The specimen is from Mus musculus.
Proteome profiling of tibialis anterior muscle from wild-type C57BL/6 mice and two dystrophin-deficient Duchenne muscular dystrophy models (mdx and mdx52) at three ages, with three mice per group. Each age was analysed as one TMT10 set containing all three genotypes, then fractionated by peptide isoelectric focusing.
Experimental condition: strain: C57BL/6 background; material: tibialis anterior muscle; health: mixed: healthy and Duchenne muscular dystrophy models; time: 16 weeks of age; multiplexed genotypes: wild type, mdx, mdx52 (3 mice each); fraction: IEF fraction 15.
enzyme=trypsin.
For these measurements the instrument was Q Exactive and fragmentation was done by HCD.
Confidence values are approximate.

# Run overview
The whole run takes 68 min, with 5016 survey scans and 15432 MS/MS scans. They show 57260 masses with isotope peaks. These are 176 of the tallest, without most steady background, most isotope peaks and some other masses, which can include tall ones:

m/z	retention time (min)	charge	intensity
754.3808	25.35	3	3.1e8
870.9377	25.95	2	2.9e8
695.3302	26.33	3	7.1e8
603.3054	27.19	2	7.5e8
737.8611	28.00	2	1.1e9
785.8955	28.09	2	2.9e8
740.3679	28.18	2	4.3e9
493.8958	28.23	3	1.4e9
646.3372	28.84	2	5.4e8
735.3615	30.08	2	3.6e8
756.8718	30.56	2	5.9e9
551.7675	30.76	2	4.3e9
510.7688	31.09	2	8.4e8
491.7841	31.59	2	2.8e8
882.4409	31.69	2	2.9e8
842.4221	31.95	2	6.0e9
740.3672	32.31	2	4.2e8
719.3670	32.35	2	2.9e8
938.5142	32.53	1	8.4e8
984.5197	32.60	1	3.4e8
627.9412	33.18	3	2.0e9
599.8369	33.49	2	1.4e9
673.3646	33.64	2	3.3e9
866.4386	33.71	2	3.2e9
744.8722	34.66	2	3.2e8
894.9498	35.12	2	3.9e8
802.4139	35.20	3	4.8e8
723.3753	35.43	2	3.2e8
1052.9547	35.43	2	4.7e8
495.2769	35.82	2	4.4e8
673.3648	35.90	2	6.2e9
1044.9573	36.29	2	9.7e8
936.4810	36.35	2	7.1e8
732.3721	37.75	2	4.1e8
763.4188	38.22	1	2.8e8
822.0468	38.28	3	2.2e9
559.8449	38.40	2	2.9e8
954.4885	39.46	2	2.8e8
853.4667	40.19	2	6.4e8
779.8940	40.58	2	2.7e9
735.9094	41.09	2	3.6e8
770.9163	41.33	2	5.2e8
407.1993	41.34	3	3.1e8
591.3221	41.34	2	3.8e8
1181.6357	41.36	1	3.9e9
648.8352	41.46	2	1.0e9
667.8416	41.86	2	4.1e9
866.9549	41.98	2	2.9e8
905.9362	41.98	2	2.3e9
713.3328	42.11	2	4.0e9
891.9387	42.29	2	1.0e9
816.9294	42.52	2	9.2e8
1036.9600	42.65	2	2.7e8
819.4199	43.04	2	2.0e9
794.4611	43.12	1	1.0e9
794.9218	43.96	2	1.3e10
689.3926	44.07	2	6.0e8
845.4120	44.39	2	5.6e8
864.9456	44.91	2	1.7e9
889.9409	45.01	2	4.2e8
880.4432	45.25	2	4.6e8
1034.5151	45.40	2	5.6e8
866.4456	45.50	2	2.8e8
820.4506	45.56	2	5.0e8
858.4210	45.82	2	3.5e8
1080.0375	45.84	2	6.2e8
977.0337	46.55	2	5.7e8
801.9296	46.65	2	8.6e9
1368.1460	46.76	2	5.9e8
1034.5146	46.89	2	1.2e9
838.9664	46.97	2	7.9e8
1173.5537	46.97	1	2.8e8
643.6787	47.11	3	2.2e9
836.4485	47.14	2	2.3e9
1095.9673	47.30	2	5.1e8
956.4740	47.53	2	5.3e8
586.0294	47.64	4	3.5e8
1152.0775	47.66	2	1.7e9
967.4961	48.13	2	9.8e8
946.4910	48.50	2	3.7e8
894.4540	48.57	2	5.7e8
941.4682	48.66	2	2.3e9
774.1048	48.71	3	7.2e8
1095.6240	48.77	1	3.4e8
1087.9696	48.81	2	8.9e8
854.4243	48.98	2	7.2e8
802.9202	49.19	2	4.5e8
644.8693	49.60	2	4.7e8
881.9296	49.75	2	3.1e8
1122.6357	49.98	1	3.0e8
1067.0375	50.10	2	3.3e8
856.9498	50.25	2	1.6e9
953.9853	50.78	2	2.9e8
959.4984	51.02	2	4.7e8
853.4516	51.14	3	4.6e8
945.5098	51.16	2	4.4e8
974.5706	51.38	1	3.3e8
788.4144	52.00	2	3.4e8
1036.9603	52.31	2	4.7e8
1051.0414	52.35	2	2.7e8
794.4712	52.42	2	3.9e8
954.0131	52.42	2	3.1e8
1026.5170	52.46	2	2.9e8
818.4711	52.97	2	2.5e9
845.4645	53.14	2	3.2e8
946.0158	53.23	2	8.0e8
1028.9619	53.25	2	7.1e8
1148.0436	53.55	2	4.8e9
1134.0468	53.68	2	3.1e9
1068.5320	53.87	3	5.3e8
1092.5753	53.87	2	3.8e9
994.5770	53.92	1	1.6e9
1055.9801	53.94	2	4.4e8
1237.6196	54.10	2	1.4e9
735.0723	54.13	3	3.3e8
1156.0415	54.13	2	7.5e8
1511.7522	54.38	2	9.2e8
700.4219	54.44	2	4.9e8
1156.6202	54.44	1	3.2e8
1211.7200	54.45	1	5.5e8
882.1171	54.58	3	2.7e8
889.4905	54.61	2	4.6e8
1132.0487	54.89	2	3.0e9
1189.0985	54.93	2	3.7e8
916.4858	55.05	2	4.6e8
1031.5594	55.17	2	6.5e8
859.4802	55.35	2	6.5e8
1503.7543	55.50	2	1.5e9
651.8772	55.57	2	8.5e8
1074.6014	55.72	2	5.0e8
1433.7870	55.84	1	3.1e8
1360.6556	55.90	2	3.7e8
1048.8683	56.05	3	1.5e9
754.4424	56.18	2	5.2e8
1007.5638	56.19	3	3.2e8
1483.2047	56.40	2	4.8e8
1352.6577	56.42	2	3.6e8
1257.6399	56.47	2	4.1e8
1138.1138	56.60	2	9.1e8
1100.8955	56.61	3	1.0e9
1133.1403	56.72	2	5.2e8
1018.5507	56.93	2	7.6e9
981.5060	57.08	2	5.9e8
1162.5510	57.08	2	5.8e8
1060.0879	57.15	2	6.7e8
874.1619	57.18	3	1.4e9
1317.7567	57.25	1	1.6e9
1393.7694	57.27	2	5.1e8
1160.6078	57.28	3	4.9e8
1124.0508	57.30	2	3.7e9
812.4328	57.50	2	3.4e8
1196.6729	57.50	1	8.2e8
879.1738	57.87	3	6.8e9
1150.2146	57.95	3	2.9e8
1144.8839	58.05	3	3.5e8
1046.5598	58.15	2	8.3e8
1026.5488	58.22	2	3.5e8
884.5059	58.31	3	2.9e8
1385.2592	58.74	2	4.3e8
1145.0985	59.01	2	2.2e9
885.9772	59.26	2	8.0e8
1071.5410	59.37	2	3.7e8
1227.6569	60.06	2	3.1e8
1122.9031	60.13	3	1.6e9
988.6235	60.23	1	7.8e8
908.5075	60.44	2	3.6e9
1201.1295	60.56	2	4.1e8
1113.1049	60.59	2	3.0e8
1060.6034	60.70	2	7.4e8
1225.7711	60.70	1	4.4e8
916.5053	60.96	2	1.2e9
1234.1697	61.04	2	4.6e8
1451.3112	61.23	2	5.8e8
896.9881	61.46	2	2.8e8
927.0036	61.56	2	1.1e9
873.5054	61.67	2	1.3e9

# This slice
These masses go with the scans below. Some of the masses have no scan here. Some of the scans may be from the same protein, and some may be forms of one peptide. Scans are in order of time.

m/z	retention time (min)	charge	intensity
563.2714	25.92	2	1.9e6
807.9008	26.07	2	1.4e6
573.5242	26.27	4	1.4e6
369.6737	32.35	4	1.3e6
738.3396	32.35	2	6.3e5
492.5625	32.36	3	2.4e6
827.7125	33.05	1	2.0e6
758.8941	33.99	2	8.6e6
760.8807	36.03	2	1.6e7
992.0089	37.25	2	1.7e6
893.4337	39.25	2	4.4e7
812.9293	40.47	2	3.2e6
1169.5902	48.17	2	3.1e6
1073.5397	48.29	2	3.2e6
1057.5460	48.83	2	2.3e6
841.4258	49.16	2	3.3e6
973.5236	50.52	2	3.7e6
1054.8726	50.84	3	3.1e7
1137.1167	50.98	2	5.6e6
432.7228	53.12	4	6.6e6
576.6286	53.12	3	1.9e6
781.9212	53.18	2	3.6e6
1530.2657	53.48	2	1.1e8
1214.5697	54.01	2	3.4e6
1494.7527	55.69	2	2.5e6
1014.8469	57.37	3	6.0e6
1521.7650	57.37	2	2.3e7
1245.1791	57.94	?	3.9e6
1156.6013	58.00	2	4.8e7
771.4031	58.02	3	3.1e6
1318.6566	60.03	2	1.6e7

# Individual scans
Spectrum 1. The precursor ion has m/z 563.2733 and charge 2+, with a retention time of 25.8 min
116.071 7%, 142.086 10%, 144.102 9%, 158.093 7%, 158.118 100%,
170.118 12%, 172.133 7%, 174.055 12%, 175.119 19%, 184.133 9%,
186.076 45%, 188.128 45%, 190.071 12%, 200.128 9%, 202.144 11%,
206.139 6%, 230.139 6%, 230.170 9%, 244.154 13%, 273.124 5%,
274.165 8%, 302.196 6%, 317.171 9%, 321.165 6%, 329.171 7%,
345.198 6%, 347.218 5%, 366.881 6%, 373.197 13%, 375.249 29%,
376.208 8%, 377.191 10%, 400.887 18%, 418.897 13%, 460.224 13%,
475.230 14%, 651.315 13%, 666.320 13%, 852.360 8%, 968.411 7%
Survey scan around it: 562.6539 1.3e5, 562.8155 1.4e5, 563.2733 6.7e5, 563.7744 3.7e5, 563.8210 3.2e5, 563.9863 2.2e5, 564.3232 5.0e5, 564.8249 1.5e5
Peptide call: [TMT6plex]-DDSSW[Dioxidation]VR
How sure: weak
Source protein: Dystonin (Dst, Q91ZU6), if the peptide is right
Labelled peaks: 175.119 [y1+], 666.320 [y5+], 345.198 [b1+], 460.224 [b2+], 852.360 [b5+], 158.093 [y1-NH3+], 475.230 [y3-NH3+], 230.170 [intact tag]

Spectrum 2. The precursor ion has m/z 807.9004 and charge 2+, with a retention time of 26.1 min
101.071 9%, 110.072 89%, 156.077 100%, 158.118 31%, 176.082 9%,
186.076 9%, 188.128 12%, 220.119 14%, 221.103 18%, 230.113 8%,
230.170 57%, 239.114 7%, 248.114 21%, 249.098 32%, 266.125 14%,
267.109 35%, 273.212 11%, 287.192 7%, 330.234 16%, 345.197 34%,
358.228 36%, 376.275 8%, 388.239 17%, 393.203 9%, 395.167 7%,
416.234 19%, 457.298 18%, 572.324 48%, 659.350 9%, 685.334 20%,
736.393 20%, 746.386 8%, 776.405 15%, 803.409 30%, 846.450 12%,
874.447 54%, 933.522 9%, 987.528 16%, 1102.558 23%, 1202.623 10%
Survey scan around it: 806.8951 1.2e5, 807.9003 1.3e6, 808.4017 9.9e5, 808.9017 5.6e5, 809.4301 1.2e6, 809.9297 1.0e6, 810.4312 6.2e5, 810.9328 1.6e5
Peptide call: [TMT6plex]-QVDSSGAIDTQQH
How sure: very strong
Source protein: Ankyrin-1 (Ank1, Q02357)
Labelled peaks: 156.077 [y1+], 358.228 [b1+], 457.298 [b2+], 572.324 [b3+], 659.350 [b4+], 746.386 [b5+], 803.409 [b6+], 874.447 [b7+], 987.528 [b8+], 1102.558 [b9+], 266.125 [y2-H2O+], 267.109 [y2-NH3+], 395.167 [y3-NH3+], 330.234 [a1+], 846.450 [a7+], 230.113 [internal TQ], 101.071 [Q immonium], 110.072 [H immonium], 230.170 [intact tag]

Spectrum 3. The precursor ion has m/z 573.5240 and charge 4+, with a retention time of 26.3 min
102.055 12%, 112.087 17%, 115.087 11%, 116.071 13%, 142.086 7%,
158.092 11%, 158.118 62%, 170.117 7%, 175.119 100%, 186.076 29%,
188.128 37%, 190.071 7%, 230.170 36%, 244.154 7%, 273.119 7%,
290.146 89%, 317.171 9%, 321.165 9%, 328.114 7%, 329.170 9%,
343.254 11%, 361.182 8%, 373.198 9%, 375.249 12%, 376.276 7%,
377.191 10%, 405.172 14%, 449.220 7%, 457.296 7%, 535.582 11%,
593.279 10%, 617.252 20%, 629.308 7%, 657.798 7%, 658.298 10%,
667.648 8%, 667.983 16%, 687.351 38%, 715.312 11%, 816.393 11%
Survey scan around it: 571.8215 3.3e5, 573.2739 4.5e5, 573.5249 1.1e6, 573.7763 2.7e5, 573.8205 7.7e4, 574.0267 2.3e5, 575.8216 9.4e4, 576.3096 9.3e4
Peptide call: [TMT6plex]-LGGDDEERESSLRPDDDR picked at isotope +1
How sure: very strong
Source protein: Eukaryotic translation initiation factor 3 subunit A (Eif3a, P23116)
Labelled peaks: 175.119 [y1+], 290.146 [y2+], 405.172 [y3+], 617.252 [y5+], 449.220 [y11+++], 343.254 [b1+], 457.296 [b3+], 687.351 [b5+], 816.393 [b6+], 629.308 [b15+++], 667.648 [b16+++], 158.092 [y1-NH3+], 273.119 [y2-NH3+], 328.114 [internal PDD], 102.055 [E immonium], 112.087 [R-NH3 immonium], 230.170 [intact tag], 667.983 [b16+++ M+1]

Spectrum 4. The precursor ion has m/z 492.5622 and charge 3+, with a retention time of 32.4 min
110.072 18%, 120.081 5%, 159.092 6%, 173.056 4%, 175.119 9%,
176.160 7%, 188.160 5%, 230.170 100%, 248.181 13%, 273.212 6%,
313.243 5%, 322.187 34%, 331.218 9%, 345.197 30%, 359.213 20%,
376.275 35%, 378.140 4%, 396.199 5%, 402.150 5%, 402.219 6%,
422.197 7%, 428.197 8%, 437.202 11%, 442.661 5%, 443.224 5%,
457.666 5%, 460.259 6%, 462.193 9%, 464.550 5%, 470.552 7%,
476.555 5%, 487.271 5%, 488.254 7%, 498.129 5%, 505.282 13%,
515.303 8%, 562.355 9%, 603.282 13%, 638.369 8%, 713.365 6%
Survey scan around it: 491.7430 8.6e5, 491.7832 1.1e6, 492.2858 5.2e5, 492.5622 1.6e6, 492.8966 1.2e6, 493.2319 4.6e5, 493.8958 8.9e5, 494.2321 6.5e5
Peptide call: [TMT6plex]-EEDSGEWK[TMT6plex], carrying a calcium ion in place of two protons (+37.947 Da) at an undetermined site
How sure: strong
Source protein: Myomesin 2 (Myom2, Q14BI5)
Labelled peaks: 376.275 [y1+], 562.355 [y2+], 437.202 [y5++], 359.213 [b1+], 488.254 [b2+], 603.282 [b3+], 428.197 [y5-H2O++], 331.218 [a1+], 460.259 [a2+], 498.129 [internal SGE[Cation:Ca]W], 159.092 [W immonium], 230.170 [intact tag]

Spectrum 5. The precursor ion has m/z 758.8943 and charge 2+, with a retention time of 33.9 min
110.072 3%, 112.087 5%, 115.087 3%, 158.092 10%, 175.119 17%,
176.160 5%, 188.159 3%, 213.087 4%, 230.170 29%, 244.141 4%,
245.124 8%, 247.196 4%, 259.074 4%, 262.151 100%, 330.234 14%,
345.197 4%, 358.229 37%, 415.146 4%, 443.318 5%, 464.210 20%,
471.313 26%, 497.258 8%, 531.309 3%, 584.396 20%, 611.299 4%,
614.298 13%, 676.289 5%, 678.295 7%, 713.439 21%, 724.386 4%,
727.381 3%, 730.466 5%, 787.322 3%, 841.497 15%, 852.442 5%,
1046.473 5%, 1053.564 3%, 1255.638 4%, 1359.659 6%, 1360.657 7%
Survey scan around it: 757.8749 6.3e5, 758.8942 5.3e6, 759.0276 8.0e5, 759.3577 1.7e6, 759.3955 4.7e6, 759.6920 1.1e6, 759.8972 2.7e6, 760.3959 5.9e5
Peptide call: [TMT6plex]-QLLEQPDSDSR
How sure: very strong
Source protein: Utrophin (Utrn, E9Q6R7)
Labelled peaks: 175.119 [y1+], 262.151 [y2+], 464.210 [y4+], 676.289 [y6+], 1046.473 [y9+], 358.229 [b1+], 471.313 [b2+], 584.396 [b3+], 713.439 [b4+], 841.497 [b5+], 1255.638 [b9+], 158.092 [y1-NH3+], 244.141 [y2-H2O+], 245.124 [y2-NH3+], 787.322 [y7-NH3+], 330.234 [a1+], 443.318 [a2+], 213.087 [internal PD], 415.146 [internal PDSD], 112.087 [R-NH3 immonium], 230.170 [intact tag]

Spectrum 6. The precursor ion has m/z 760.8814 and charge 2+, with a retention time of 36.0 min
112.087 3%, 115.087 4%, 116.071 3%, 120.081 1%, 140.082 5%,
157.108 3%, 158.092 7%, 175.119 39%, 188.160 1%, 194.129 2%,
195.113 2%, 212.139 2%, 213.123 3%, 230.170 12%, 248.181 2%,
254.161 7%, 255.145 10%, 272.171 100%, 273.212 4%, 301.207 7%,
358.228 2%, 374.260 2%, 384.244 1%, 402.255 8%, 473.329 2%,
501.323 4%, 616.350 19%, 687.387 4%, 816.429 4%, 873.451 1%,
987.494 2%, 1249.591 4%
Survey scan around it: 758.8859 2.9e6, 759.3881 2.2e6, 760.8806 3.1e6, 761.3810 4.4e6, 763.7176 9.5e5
Peptide call: [TMT6plex]-ATVDAEGNFDPR
How sure: very strong
Source protein: Ryanodine receptor 1 (Ryr1, E9PZQ0)
Labelled peaks: 175.119 [y1+], 272.171 [y2+], 301.207 [b1+], 402.255 [b2+], 501.323 [b3+], 616.350 [b4+], 687.387 [b5+], 816.429 [b6+], 873.451 [b7+], 987.494 [b8+], 1249.591 [b10+], 157.108 [y1-H2O+], 158.092 [y1-NH3+], 254.161 [y2-H2O+], 255.145 [y2-NH3+], 384.244 [b2-H2O+], 273.212 [a1+], 374.260 [a2+], 473.329 [a3+], 112.087 [R-NH3 immonium], 120.081 [F immonium], 230.170 [intact tag]

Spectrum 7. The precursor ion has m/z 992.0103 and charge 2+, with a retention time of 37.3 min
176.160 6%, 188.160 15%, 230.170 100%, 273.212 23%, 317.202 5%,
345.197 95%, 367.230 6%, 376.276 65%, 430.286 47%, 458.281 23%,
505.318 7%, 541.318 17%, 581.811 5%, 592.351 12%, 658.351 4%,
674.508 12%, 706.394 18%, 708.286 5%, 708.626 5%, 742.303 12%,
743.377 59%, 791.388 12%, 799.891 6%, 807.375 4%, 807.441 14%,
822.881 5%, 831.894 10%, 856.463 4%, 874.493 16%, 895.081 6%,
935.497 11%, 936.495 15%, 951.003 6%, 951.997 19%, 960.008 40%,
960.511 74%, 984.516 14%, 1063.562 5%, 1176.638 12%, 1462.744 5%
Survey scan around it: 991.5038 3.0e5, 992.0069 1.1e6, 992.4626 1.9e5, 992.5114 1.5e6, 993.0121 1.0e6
Peptide call: [TMT6plex]-DIM[Oxidation]SDLQQTNSEK[TMT6plex]
How sure: very strong
Source protein: Utrophin (Utrn, E9Q6R7)
Labelled peaks: 376.276 [y1+], 505.318 [y2+], 592.351 [y3+], 706.394 [y4+], 807.441 [y5+], 935.497 [y6+], 1063.562 [y7+], 1176.638 [y8+], 345.197 [b1+], 458.281 [b2+], 807.375 [b5+], 541.318 [b3-CH4SO+], 743.377 [b5-CH4SO+], 856.463 [b6-CH4SO+], 984.516 [b7-CH4SO+], 317.202 [a1+], 430.286 [a2+], 960.008 [prec-CH4SO++], 230.170 [intact tag], 960.511 [prec-CH4SO++ M+1]

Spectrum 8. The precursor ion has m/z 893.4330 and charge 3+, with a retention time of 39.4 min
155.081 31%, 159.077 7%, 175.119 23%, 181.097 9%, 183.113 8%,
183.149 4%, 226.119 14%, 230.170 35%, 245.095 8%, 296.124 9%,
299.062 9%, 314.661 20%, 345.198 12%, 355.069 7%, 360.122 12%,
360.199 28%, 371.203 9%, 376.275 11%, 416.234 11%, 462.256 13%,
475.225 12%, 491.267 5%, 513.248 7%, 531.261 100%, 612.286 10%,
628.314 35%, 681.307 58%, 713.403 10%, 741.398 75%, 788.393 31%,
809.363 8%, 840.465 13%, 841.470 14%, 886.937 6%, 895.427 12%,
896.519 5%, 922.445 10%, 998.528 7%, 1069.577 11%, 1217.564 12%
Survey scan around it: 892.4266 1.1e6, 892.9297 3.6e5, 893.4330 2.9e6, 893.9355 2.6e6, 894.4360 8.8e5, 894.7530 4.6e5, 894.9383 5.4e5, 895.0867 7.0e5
Peptide call: no peptide assigned

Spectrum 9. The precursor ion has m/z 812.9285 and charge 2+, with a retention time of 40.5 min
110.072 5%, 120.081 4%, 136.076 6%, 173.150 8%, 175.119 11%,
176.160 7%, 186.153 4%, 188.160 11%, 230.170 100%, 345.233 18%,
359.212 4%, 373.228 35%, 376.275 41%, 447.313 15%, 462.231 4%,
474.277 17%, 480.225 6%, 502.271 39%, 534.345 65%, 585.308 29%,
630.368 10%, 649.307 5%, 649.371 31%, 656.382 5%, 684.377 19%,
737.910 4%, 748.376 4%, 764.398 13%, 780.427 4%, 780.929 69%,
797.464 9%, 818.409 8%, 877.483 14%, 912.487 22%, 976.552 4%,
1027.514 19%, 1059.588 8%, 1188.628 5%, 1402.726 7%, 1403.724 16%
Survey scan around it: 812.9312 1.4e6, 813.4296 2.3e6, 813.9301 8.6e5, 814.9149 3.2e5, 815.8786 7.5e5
Peptide call: [TMT6plex]-E[Methyl]EM[Oxidation]VLDDSAK[TMT6plex]
How sure: strong
Source protein: Sarcoplasmic/endoplasmic reticulum calcium ATPase 1 (Atp2a1, Q8R429)
Labelled peaks: 376.275 [y1+], 447.313 [y2+], 534.345 [y3+], 649.371 [y4+], 764.398 [y5+], 877.483 [y6+], 976.552 [y7+], 373.228 [b1+], 502.271 [b2+], 649.307 [b3+], 748.376 [b4+], 1059.588 [y8-CH4SO+], 1188.628 [y9-CH4SO+], 585.308 [b3-CH4SO+], 684.377 [b4-CH4SO+], 797.464 [b5-CH4SO+], 912.487 [b6-CH4SO+], 1027.514 [b7-CH4SO+], 345.233 [a1+], 474.277 [a2+], 780.929 [prec-CH4SO++], 230.170 [intact tag]

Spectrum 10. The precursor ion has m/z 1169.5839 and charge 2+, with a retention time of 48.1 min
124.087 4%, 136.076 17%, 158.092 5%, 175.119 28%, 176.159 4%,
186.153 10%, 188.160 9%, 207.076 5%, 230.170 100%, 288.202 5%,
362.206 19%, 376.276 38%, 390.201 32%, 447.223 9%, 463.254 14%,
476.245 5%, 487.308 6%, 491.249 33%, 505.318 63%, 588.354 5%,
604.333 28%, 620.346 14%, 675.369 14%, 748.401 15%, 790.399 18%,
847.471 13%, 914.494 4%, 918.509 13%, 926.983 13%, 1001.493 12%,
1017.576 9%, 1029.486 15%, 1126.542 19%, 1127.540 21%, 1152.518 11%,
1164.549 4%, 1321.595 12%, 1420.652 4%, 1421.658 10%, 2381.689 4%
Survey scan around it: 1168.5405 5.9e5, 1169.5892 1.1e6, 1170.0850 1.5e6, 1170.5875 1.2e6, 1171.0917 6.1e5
Peptide call: [TMT6plex]-C[Carbamidomethyl]TLADD[Dehydrated]AAYEVAVQDEK[TMT6plex]
How sure: strong
Source protein: Myosin-binding protein C, fast-type (Mybpc2, Q5XKE0)
Labelled peaks: 376.276 [y1+], 505.318 [y2+], 620.346 [y3+], 748.401 [y4+], 847.471 [y5+], 918.509 [y6+], 1017.576 [y7+], 390.201 [b1+], 491.249 [b2+], 604.333 [b3+], 675.369 [b4+], 790.399 [b5+], 1029.486 [b8+], 1321.595 [b10+], 1420.652 [b11+], 487.308 [y2-H2O+], 362.206 [a1+], 463.254 [a2+], 1001.493 [a8+], 136.076 [Y immonium], 230.170 [intact tag]

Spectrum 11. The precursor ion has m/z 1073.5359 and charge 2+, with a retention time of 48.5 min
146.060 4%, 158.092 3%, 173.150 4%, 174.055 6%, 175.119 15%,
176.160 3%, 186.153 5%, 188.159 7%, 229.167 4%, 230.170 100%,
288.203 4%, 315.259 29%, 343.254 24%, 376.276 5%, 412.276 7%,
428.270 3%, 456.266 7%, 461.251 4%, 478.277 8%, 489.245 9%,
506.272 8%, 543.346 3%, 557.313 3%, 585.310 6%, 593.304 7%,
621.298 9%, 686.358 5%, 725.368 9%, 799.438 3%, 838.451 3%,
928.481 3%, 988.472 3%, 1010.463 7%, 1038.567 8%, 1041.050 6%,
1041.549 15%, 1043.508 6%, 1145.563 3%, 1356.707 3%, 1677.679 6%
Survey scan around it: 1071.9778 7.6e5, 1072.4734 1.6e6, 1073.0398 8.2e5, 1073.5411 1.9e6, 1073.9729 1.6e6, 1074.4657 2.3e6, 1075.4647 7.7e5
Peptide call: [TMT6plex]-PEETLEDTVLPM[Oxidation]QNQR picked at isotope +1
How sure: moderate
Competing matches: [TMT6plex]-PEETLEDTVLPM[Oxidation]QNQ[Deamidated]R - very weak; [TMT6plex]-PEETLEDTVLP[Oxidation]MQNQR picked at isotope +1 - very weak
Source protein: Leucine-rich single-pass membrane protein 2 (Lsmem2, A0A571BE98)
Labelled peaks (best match): 175.119 [y1+], 456.266 [b2+], 585.310 [b3+], 686.358 [b4+], 799.438 [b5+], 928.481 [b6+], 1043.508 [b7+], 1356.707 [b10+], 158.092 [y1-NH3+], 725.368 [y6-CH4SO+], 838.451 [y7-CH4SO+], 1038.567 [y9-CH4SO+], 428.270 [a2+], 557.313 [a3+], 230.170 [intact tag]

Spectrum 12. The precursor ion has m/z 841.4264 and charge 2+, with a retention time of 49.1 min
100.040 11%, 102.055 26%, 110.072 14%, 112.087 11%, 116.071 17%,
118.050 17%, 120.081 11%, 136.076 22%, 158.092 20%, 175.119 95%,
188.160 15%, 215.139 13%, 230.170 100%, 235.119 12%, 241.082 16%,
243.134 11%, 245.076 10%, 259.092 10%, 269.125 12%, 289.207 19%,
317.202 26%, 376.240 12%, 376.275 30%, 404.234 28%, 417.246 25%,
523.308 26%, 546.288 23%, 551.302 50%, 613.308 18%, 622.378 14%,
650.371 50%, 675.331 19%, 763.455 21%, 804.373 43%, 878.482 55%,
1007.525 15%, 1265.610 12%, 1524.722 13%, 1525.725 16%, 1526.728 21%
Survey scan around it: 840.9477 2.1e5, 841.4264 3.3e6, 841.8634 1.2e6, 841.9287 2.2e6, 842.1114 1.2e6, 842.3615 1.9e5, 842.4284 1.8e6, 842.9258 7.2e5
Peptide call: [TMT6plex]-SSFVLDEEELER
How sure: very strong
Source protein: Myomesin 2 (Myom2, Q14BI5)
Labelled peaks: 175.119 [y1+], 417.246 [y3+], 546.288 [y4+], 675.331 [y5+], 804.373 [y6+], 317.202 [b1+], 404.234 [b2+], 551.302 [b3+], 650.371 [b4+], 763.455 [b5+], 878.482 [b6+], 1007.525 [b7+], 1265.610 [b9+], 158.092 [y1-NH3+], 289.207 [a1+], 376.240 [a2+], 523.308 [a3+], 622.378 [a4+], 215.139 [internal EL-CO], 241.082 [internal EE-H2O], 243.134 [internal EL], 245.076 [internal DE], 259.092 [internal EE], 102.055 [E immonium], 112.087 [R-NH3 immonium], 120.081 [F immonium], 230.170 [intact tag]

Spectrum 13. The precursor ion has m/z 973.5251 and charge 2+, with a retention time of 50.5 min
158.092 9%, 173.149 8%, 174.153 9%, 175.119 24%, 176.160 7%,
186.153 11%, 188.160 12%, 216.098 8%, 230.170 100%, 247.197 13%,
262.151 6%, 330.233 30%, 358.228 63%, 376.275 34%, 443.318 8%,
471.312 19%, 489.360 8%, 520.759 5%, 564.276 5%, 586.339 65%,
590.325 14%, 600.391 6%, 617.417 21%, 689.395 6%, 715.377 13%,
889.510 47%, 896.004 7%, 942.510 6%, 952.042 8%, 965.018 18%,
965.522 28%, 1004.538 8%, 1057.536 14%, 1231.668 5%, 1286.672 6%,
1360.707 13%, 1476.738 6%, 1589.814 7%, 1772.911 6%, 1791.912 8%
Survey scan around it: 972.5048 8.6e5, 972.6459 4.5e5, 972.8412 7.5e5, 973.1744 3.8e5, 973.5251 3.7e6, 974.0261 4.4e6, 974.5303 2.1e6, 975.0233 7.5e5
Peptide call: [TMT6plex]-QLDEK[Succinyl]EALVSQLSR picked at isotope +1
How sure: strong
Source protein: Myosin-2 (Myh2, G3UW82)
Labelled peaks: 175.119 [y1+], 262.151 [y2+], 590.325 [y5+], 689.395 [y6+], 358.228 [b1+], 471.312 [b2+], 586.339 [b3+], 715.377 [b4+], 158.092 [y1-NH3+], 330.233 [a1+], 443.318 [a2+], 230.170 [intact tag]

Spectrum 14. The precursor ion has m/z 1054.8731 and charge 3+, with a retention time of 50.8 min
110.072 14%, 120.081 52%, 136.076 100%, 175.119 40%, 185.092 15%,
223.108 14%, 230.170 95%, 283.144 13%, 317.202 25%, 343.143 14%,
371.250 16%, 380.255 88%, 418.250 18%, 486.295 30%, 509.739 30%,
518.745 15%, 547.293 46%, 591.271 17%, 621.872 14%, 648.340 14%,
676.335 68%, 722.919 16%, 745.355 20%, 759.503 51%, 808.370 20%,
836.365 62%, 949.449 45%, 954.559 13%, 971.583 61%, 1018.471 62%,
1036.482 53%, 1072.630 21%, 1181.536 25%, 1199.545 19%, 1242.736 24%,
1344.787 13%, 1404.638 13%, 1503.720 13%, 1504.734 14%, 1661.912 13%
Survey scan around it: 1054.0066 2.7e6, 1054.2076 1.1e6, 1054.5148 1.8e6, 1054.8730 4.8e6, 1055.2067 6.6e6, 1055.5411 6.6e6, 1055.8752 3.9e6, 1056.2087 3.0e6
Peptide call: [TMT6plex]-STEEC[Carbamidomethyl]LSYFGVSETTGLTPDQVK[TMT6plex]R
How sure: very strong
Source protein: Sarcoplasmic/endoplasmic reticulum calcium ATPase 1 (Atp2a1, Q8R429)
Labelled peaks: 175.119 [y1+], 759.503 [y4+], 380.255 [y4++], 971.583 [y6+], 486.295 [y6++], 1072.630 [y7+], 1242.736 [y9+], 621.872 [y9++], 722.919 [y11++], 317.202 [b1+], 418.250 [b2+], 547.293 [b3+], 676.335 [b4+], 836.365 [b5+], 949.449 [b6+], 1036.482 [b7+], 1199.545 [b8+], 954.559 [y6-NH3+], 1018.471 [b7-H2O+], 1181.536 [b8-H2O+], 648.340 [a4+], 808.370 [a5+], 120.081 [F immonium], 136.076 [Y immonium], 230.170 [intact tag]

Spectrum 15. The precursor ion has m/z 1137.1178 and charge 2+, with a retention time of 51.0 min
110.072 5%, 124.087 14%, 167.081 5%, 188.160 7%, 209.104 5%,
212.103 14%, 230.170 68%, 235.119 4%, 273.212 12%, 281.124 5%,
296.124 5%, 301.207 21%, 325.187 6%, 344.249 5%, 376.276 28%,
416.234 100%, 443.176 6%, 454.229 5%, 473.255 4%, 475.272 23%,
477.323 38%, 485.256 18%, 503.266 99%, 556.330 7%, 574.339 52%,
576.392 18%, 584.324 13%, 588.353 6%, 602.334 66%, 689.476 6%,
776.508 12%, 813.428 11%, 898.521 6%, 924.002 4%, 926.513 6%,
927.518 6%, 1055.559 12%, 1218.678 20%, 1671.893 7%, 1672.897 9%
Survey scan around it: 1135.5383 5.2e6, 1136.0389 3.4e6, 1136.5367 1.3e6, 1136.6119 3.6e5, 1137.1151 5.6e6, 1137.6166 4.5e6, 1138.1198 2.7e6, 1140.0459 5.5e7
Peptide call: [TMT6plex]-ADSVPNLEPSEESLVTK[TMT6plex]
How sure: very strong
Source protein: Endoplasmic reticulum junction formation protein lunapark (Lnpk, Q7TQ95)
Labelled peaks: 376.276 [y1+], 477.323 [y2+], 576.392 [y3+], 689.476 [y4+], 776.508 [y5+], 1218.678 [y9+], 1671.893 [y13+], 301.207 [b1+], 416.234 [b2+], 503.266 [b3+], 602.334 [b4+], 813.428 [b6+], 926.513 [b7+], 1055.559 [b8+], 485.256 [b3-H2O+], 584.324 [b4-H2O+], 273.212 [a1+], 475.272 [a3+], 574.339 [a4+], 898.521 [a7+], 212.103 [internal PN], 325.187 [internal PNL], 443.176 [internal EPSE], 454.229 [internal PNLE], 230.170 [intact tag], 927.518 [b7+ M+1], 1672.897 [y13+ M+1]

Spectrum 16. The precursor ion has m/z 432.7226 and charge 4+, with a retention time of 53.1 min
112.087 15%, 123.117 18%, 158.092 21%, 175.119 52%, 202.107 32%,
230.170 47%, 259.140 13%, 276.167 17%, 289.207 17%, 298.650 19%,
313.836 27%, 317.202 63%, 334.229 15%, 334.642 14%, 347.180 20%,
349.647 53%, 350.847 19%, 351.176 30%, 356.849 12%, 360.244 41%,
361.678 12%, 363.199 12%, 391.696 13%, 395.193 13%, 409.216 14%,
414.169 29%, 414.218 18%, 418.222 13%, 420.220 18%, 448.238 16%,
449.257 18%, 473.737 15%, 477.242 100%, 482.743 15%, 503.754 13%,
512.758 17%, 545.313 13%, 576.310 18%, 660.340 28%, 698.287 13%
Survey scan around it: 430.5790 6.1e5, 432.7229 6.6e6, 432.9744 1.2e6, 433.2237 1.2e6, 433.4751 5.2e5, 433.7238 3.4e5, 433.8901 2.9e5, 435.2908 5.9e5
Peptide call: [TMT6plex]-SDIDEIVLVGGSTR + a calcium ion in place of two protons (+37.947 Da) (site open)
How sure: strong
Source protein: Endoplasmic reticulum chaperone BiP (Hspa5, P20029)
Labelled peaks: 175.119 [y1+], 276.167 [y2+], 363.199 [y3+], 420.220 [y4+], 477.242 [y5+], 576.310 [y6+], 317.202 [b1+], 545.313 [b3+], 698.287 [b4+], 158.092 [y1-NH3+], 259.140 [y2-NH3+], 414.218 [b2-H2O+], 289.207 [a1+], 112.087 [R-NH3 immonium], 230.170 [intact tag]

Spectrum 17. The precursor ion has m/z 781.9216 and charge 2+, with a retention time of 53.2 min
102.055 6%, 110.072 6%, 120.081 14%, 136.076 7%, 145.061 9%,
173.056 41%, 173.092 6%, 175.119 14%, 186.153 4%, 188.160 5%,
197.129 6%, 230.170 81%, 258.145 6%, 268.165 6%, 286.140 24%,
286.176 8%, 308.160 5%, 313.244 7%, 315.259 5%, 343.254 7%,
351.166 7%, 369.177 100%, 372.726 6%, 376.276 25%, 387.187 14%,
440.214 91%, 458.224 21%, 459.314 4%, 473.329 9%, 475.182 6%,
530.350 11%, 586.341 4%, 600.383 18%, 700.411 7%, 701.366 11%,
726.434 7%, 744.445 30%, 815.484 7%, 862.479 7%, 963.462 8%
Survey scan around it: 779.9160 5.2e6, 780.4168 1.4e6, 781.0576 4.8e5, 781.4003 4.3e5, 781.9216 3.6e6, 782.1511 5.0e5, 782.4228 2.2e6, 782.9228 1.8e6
Peptide call: [TMT6plex]-LGGEDFDQALLR
How sure: moderate
Source protein: Stress-70 protein, mitochondrial (Hspa9, P38647), if the peptide is right
Labelled peaks: 175.119 [y1+], 600.383 [y5+], 862.479 [y7+], 343.254 [b1+], 586.341 [b4+], 701.366 [b5+], 963.462 [b7+], 315.259 [a1+], 102.055 [E immonium], 120.081 [F immonium], 230.170 [intact tag]

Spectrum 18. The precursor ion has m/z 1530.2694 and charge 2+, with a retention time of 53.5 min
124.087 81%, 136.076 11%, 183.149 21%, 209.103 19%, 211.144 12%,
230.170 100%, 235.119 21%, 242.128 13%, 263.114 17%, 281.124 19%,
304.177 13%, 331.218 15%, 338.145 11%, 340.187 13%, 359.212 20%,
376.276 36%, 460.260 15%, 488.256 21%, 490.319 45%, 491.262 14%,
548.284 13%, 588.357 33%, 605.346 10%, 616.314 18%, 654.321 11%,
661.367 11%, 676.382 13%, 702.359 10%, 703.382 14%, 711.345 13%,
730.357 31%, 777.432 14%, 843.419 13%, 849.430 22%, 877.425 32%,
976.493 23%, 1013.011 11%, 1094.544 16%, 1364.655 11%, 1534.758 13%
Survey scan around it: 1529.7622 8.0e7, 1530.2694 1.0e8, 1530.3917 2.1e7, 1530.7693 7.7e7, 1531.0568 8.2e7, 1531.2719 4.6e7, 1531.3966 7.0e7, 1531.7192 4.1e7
Peptide call: [TMT6plex]-EEQNFVVQNEINNM[Oxidation]SFLTADNK[TMT6plex] picked at isotope +1
How sure: strong
Source protein: Ryanodine receptor 1 (Ryr1, E9PZQ0)
Labelled peaks: 376.276 [y1+], 490.319 [y2+], 605.346 [y3+], 676.382 [y4+], 777.432 [y5+], 359.212 [b1+], 488.256 [b2+], 616.314 [b3+], 730.357 [b4+], 877.425 [b5+], 976.493 [b6+], 331.218 [a1+], 460.260 [a2+], 702.359 [a4+], 849.430 [a5+], 230.170 [intact tag]

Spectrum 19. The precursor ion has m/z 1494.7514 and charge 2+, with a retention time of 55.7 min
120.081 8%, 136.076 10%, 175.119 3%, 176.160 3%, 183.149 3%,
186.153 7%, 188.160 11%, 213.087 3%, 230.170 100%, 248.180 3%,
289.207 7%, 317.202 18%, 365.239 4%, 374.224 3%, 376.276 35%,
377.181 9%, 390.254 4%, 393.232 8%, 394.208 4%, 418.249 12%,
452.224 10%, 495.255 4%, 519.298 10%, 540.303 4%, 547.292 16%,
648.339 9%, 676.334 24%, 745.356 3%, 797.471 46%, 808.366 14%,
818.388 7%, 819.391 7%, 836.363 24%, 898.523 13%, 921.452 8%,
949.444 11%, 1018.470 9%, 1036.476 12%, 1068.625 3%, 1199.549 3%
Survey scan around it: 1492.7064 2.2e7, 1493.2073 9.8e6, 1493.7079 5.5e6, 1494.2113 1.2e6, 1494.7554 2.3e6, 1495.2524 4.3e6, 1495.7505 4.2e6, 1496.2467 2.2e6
Compared with scan 14, this peptide measures about 174.11 Da lighter. The peaks in common include that scan's b1+, b2+, b3+, b4+, b5+, b6+, b7+ and b8+. Shifted by that mass: scan 14's y6+ to 797.471 (y5+ here), y7+ to 898.523 (y6+ here), y9+ to 1068.625 (y8+ here).
Peptide call: [TMT6plex]-STEEC[Carbamidomethyl]LSYFGVSETTGLTPD[Dehydrated]QVK[TMT6plex]
How sure: strong
Source protein: Sarcoplasmic/endoplasmic reticulum calcium ATPase 1 (Atp2a1, Q8R429)
Labelled peaks: 376.276 [y1+], 797.471 [y5+], 898.523 [y6+], 1068.625 [y8+], 317.202 [b1+], 418.249 [b2+], 547.292 [b3+], 676.334 [b4+], 836.363 [b5+], 949.444 [b6+], 1036.476 [b7+], 1199.549 [b8+], 1018.470 [b7-H2O+], 289.207 [a1+], 390.254 [a2+], 519.298 [a3+], 648.339 [a4+], 808.366 [a5+], 921.452 [a6+], 120.081 [F immonium], 136.076 [Y immonium], 230.170 [intact tag]

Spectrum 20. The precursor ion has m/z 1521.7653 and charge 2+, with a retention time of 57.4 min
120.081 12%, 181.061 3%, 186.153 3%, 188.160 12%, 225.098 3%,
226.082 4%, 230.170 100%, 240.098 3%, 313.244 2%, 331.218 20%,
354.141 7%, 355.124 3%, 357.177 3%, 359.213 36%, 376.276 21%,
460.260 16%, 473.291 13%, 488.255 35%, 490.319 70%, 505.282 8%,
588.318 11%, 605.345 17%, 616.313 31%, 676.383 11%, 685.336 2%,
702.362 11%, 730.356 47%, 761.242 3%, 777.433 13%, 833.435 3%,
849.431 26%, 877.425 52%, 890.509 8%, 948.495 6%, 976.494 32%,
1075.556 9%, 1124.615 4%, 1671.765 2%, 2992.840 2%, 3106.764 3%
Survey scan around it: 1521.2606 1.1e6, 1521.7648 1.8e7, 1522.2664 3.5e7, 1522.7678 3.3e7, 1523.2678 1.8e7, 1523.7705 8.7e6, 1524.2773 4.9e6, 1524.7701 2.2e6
Peptide call: [TMT6plex]-EEQNFVVQNEINNMSFLTADNK[TMT6plex]
How sure: very strong
Source protein: Ryanodine receptor 1 (Ryr1, E9PZQ0)
Labelled peaks: 376.276 [y1+], 490.319 [y2+], 605.345 [y3+], 676.383 [y4+], 777.433 [y5+], 890.509 [y6+], 1124.615 [y8+], 359.213 [b1+], 488.255 [b2+], 616.313 [b3+], 730.356 [b4+], 877.425 [b5+], 976.494 [b6+], 1075.556 [b7+], 473.291 [y2-NH3+], 331.218 [a1+], 460.260 [a2+], 588.318 [a3+], 702.362 [a4+], 849.431 [a5+], 948.495 [a6+], 357.177 [internal NEI], 120.081 [F immonium], 230.170 [intact tag]

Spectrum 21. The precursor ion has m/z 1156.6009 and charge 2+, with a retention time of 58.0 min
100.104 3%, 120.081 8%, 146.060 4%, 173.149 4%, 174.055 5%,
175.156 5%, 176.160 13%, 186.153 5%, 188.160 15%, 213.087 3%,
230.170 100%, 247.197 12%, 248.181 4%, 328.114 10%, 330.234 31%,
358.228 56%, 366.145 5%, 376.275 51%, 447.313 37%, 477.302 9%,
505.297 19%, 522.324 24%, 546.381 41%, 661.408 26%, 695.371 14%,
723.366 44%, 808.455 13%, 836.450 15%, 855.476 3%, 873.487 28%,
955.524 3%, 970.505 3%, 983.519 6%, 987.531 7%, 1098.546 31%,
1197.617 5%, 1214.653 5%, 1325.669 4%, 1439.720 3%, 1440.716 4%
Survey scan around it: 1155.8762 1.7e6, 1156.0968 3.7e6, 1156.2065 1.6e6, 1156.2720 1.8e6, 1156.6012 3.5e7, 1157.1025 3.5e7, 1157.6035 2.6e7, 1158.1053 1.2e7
Peptide call: [TMT6plex]-QFW[Dioxidation]IFDVQNPDDVAK[TMT6plex]
How sure: strong
Source protein: Platelet glycoprotein 4 (Cd36, Q08857)
Labelled peaks: 376.275 [y1+], 447.313 [y2+], 546.381 [y3+], 661.408 [y4+], 873.487 [y6+], 987.531 [y7+], 1214.653 [y9+], 358.228 [b1+], 505.297 [b2+], 723.366 [b3+], 836.450 [b4+], 983.519 [b5+], 1098.546 [b6+], 1197.617 [b7+], 1325.669 [b8+], 1439.720 [b9+], 855.476 [y6-H2O+], 970.505 [y7-NH3+], 330.234 [a1+], 477.302 [a2+], 695.371 [a3+], 808.455 [a4+], 955.524 [a5+], 213.087 [internal PD], 328.114 [internal PDD], 366.145 [internal FW[Dioxidation]], 120.081 [F immonium], 230.170 [intact tag], 1440.716 [b9+ M+1]

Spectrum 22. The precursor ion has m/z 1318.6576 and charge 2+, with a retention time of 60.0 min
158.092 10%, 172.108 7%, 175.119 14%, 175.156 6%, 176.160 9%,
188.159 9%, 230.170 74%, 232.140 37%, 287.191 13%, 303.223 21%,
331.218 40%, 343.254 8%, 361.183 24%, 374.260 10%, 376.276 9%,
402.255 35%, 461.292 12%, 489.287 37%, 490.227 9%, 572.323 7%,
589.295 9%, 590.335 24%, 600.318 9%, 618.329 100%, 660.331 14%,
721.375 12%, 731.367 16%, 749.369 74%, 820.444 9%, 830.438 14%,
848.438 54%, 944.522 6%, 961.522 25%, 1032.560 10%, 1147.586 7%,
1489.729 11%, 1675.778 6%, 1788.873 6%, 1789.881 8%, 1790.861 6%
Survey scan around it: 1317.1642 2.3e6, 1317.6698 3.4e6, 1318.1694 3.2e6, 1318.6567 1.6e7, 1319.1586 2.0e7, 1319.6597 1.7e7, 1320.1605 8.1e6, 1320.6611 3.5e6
Peptide call: [TMT6plex]-TASEMVLADD[Dehydrated]NFSTIVAAVEEGR
How sure: moderate
Competing matches: [TMT6plex]-TASEMVLADDNFS[Dehydrated]TIVAAVEEGR - very weak; [TMT6plex]-TASEMVLADDNFST[Dehydrated]IVAAVEEGR - very weak
These differ only in where the modification sits.
Source protein: Sarcoplasmic/endoplasmic reticulum calcium ATPase 1 (Atp2a1, Q8R429) (or a close relative)
Labelled peaks (best match): 175.119 [y1+], 232.140 [y2+], 361.183 [y3+], 490.227 [y4+], 589.295 [y5+], 660.331 [y6+], 731.367 [y7+], 830.438 [y8+], 1489.729 [y14+], 1675.778 [y16+], 1788.873 [y17+], 331.218 [b1+], 402.255 [b2+], 489.287 [b3+], 618.329 [b4+], 749.369 [b5+], 848.438 [b6+], 961.522 [b7+], 1032.560 [b8+], 1147.586 [b9+], 158.092 [y1-NH3+], 600.318 [b4-H2O+], 303.223 [a1+], 374.260 [a2+], 461.292 [a3+], 590.335 [a4+], 721.375 [a5+], 820.444 [a6+], 230.170 [intact tag], 1789.881 [y17+ M+1]

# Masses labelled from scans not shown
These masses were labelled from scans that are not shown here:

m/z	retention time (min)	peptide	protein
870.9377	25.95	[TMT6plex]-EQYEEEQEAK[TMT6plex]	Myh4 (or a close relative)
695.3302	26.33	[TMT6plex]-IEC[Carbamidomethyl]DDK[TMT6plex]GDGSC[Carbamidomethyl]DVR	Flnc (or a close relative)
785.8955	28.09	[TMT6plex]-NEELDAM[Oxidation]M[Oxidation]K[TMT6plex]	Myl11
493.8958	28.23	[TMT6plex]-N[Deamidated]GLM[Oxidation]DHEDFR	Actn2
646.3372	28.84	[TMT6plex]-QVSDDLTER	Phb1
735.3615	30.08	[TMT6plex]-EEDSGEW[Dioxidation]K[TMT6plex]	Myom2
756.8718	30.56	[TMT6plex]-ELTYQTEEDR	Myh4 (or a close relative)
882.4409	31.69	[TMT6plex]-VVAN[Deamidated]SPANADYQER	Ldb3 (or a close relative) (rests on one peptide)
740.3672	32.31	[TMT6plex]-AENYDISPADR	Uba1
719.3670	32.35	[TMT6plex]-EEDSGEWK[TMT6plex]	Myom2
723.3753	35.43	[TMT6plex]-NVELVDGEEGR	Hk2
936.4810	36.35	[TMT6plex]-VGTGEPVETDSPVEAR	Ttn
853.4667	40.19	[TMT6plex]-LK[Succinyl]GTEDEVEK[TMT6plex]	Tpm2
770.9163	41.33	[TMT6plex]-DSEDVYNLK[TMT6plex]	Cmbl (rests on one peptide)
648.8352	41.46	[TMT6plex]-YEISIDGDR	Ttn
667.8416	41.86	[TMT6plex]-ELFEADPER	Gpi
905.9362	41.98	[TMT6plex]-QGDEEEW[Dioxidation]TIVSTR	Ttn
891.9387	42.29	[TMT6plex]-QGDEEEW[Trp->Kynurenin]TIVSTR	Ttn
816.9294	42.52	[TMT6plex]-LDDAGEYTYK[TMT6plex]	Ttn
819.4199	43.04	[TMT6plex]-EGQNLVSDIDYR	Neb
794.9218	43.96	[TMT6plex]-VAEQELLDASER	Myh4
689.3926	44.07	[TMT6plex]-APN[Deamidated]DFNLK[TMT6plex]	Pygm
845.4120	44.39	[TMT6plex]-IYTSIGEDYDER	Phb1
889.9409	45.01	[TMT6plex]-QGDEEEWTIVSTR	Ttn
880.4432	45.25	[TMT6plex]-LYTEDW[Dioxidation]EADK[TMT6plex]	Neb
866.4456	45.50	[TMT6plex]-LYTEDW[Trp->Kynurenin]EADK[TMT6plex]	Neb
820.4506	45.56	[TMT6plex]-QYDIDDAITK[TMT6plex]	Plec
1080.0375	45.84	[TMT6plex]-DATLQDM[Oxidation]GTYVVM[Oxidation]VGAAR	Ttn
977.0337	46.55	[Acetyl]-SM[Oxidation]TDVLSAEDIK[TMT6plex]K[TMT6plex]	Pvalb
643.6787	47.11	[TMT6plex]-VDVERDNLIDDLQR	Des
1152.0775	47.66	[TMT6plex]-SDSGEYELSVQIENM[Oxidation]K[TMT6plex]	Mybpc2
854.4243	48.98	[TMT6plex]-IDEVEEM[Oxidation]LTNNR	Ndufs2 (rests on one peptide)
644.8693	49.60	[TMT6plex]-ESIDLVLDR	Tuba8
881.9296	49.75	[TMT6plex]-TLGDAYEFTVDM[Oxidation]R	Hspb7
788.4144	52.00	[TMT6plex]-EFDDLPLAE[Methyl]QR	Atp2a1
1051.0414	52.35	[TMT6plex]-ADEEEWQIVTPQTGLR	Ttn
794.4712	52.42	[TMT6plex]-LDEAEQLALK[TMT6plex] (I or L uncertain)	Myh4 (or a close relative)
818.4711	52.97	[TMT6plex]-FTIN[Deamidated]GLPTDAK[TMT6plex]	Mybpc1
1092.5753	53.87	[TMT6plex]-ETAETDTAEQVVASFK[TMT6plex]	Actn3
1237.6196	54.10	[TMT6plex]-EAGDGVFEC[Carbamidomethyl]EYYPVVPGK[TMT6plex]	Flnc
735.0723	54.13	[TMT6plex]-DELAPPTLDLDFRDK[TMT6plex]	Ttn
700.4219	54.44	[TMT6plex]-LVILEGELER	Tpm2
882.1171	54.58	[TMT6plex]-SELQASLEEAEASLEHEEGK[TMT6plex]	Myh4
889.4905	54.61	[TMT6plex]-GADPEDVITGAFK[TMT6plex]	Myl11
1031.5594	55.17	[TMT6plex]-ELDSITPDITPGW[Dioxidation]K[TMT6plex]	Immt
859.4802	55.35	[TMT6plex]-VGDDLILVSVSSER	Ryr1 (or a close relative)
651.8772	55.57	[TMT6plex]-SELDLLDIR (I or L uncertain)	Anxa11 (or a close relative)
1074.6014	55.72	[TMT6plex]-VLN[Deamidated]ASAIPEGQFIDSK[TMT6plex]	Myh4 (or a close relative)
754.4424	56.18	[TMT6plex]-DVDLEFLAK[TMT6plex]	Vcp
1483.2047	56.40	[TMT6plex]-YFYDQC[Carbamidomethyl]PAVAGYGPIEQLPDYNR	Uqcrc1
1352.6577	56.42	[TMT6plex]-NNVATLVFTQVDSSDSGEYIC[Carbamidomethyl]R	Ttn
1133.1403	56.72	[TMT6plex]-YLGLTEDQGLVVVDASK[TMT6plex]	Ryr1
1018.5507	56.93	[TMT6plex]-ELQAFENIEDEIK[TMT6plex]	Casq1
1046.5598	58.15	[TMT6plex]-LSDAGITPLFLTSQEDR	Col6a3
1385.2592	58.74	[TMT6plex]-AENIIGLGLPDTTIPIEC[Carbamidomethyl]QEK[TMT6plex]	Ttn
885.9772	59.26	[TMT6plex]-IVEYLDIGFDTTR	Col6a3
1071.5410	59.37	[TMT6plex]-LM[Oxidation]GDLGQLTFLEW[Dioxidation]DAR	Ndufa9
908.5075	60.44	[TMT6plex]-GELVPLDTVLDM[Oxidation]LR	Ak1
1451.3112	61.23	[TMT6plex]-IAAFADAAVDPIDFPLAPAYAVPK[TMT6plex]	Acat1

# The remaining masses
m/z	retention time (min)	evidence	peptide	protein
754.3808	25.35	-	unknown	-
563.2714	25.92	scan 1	[TMT6plex]-DDSSW[Dioxidation]VR (only a guess)	Dst, if the peptide is right
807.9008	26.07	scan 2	[TMT6plex]-QVDSSGAIDTQQH	Ank1
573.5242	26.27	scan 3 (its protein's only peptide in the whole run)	[TMT6plex]-LGGDDEERESSLRPDDDR picked at isotope +1	Eif3a (rests on one peptide)
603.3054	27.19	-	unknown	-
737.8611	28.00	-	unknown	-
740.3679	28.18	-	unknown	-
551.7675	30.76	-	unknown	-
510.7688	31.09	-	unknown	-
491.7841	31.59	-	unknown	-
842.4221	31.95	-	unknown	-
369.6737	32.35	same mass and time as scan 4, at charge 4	[TMT6plex]-EEDSGEWK[TMT6plex], carrying a calcium ion in place of two protons (+37.947 Da) at an undetermined site	Myom2
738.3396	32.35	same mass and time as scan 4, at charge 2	[TMT6plex]-EEDSGEWK[TMT6plex] + a calcium ion in place of two protons (+37.947 Da) (site open)	Myom2
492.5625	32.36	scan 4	[TMT6plex]-EEDSGEWK[TMT6plex] with a calcium ion in place of two protons (+37.947 Da); the site is not settled	Myom2
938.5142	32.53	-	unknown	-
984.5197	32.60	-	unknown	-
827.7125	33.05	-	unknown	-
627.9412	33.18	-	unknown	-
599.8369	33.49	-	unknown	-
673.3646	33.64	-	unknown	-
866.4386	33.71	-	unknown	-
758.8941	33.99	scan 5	[TMT6plex]-QLLEQPDSDSR	Utrn
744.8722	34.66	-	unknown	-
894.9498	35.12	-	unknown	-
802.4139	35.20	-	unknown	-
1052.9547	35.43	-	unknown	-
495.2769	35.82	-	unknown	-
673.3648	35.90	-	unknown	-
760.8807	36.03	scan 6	[TMT6plex]-ATVDAEGNFDPR	Ryr1
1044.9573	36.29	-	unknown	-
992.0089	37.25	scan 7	[TMT6plex]-DIM[Oxidation]SDLQQTNSEK[TMT6plex]	Utrn
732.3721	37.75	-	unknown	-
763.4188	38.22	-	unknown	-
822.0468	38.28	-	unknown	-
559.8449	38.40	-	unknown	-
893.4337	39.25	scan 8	unknown	-
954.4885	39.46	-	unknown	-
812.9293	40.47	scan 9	[TMT6plex]-E[Methyl]EM[Oxidation]VLDDSAK[TMT6plex]	Atp2a1
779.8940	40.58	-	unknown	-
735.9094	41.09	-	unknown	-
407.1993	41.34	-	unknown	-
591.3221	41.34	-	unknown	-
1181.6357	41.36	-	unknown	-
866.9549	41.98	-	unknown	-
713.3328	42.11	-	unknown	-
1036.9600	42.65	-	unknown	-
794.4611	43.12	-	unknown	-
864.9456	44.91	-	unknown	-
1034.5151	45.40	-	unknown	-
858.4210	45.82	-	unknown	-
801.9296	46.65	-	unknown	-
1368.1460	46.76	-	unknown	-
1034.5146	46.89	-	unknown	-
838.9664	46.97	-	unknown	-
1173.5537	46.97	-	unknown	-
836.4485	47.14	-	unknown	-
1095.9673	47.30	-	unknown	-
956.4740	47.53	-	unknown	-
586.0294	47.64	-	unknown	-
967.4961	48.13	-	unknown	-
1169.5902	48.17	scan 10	[TMT6plex]-C[Carbamidomethyl]TLADD[Dehydrated]AAYEVAVQDEK[TMT6plex]	Mybpc2
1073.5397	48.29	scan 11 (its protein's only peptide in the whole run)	[TMT6plex]-PEETLEDTVLPM[Oxidation]QNQR picked at isotope +1 (modification uncertain)	Lsmem2 (rests on one peptide)
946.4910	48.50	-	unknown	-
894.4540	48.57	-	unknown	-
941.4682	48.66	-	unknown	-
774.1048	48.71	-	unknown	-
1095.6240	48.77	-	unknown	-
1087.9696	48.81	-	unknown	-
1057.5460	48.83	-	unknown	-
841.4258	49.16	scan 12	[TMT6plex]-SSFVLDEEELER	Myom2
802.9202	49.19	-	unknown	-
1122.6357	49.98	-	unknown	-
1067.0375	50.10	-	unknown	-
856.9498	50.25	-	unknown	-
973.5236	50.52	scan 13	[TMT6plex]-QLDEK[Succinyl]EALVSQLSR picked at isotope +1	Myh2
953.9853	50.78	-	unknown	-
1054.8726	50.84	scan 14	[TMT6plex]-STEEC[Carbamidomethyl]LSYFGVSETTGLTPDQVK[TMT6plex]R	Atp2a1
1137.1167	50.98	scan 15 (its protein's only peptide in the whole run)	[TMT6plex]-ADSVPNLEPSEESLVTK[TMT6plex]	Lnpk (rests on one peptide)
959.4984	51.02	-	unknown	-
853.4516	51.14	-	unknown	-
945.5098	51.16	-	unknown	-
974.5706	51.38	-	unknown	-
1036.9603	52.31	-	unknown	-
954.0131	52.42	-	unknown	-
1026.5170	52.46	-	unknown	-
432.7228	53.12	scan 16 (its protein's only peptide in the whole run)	[TMT6plex]-SDIDEIVLVGGSTR with a calcium ion in place of two protons (+37.947 Da) (unlocalised)	Hspa5 (rests on one peptide)
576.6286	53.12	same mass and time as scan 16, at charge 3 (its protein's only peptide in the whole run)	[TMT6plex]-SDIDEIVLVGGSTR, carrying a calcium ion in place of two protons (+37.947 Da) at an undetermined site	Hspa5 (rests on one peptide)
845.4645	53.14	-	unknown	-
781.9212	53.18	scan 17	[TMT6plex]-LGGEDFDQALLR (uncertain)	Hspa9, if the peptide is right
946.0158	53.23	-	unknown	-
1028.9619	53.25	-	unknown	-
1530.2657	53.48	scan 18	[TMT6plex]-EEQNFVVQNEINNM[Oxidation]SFLTADNK[TMT6plex] picked at isotope +1	Ryr1
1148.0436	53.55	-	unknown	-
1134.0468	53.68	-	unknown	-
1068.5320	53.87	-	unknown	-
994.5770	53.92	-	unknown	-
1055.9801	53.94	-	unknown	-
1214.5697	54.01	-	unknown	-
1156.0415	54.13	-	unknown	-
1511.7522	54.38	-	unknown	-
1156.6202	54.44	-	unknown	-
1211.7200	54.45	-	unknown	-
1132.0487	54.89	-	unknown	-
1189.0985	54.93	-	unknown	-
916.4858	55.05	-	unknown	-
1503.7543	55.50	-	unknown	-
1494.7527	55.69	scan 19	[TMT6plex]-STEEC[Carbamidomethyl]LSYFGVSETTGLTPD[Dehydrated]QVK[TMT6plex]	Atp2a1
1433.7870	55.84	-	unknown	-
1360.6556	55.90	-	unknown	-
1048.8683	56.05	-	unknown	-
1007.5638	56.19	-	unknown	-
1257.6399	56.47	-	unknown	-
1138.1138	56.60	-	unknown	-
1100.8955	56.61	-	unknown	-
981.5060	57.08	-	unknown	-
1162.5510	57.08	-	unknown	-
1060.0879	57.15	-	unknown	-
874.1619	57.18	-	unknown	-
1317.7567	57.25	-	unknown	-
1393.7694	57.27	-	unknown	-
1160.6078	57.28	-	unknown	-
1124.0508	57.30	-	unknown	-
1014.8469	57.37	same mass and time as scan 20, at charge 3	[TMT6plex]-EEQNFVVQNEINNMSFLTADNK[TMT6plex]	Ryr1
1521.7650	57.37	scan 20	[TMT6plex]-EEQNFVVQNEINNMSFLTADNK[TMT6plex]	Ryr1
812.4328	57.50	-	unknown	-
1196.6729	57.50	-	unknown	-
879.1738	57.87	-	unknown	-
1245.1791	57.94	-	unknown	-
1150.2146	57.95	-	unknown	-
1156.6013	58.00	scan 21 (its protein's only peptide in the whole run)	[TMT6plex]-QFW[Dioxidation]IFDVQNPDDVAK[TMT6plex]	Cd36 (rests on one peptide)
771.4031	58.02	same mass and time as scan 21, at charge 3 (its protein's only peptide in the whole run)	[TMT6plex]-QFW[Dioxidation]IFDVQNPDDVAK[TMT6plex]	Cd36 (rests on one peptide)
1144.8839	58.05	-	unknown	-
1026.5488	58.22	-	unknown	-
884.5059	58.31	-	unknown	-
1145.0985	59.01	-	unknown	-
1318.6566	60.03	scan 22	[TMT6plex]-TASEMVLADD[Dehydrated]NFSTIVAAVEEGR (site uncertain)	Atp2a1 (or a close relative)
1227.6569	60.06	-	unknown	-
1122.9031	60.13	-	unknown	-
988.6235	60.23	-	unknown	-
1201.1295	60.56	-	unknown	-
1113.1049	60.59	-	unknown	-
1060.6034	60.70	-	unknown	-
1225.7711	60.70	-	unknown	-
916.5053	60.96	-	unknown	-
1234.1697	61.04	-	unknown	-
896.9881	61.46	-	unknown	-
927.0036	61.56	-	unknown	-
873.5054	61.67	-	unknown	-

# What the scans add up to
- Scans 4 and 12: 2 peptides of Myomesin 2 (Myom2, Q14BI5). These scans cover residues 853-860 and 992-1003 of its 1463 residues.
- Scans 5 and 7: 2 peptides of Utrophin (Utrn, E9Q6R7). These scans cover residues 142-154 and 3349-3359 of its 3430 residues.
- Scans 6, 18 and 20: 2 peptides of Ryanodine receptor 1 (Ryr1, E9PZQ0). These scans cover residues 2728-2739 and 3455-3476 of its 5035 residues.
- Scans 9, 14, 19 and 22: 4 peptides of Sarcoplasmic/endoplasmic reticulum calcium ATPase 1 (Atp2a1, Q8R429). These scans cover residues 8-31, 574-583 and 729-751 of its 994 residues. 1 of the peptides could also come from a close relative.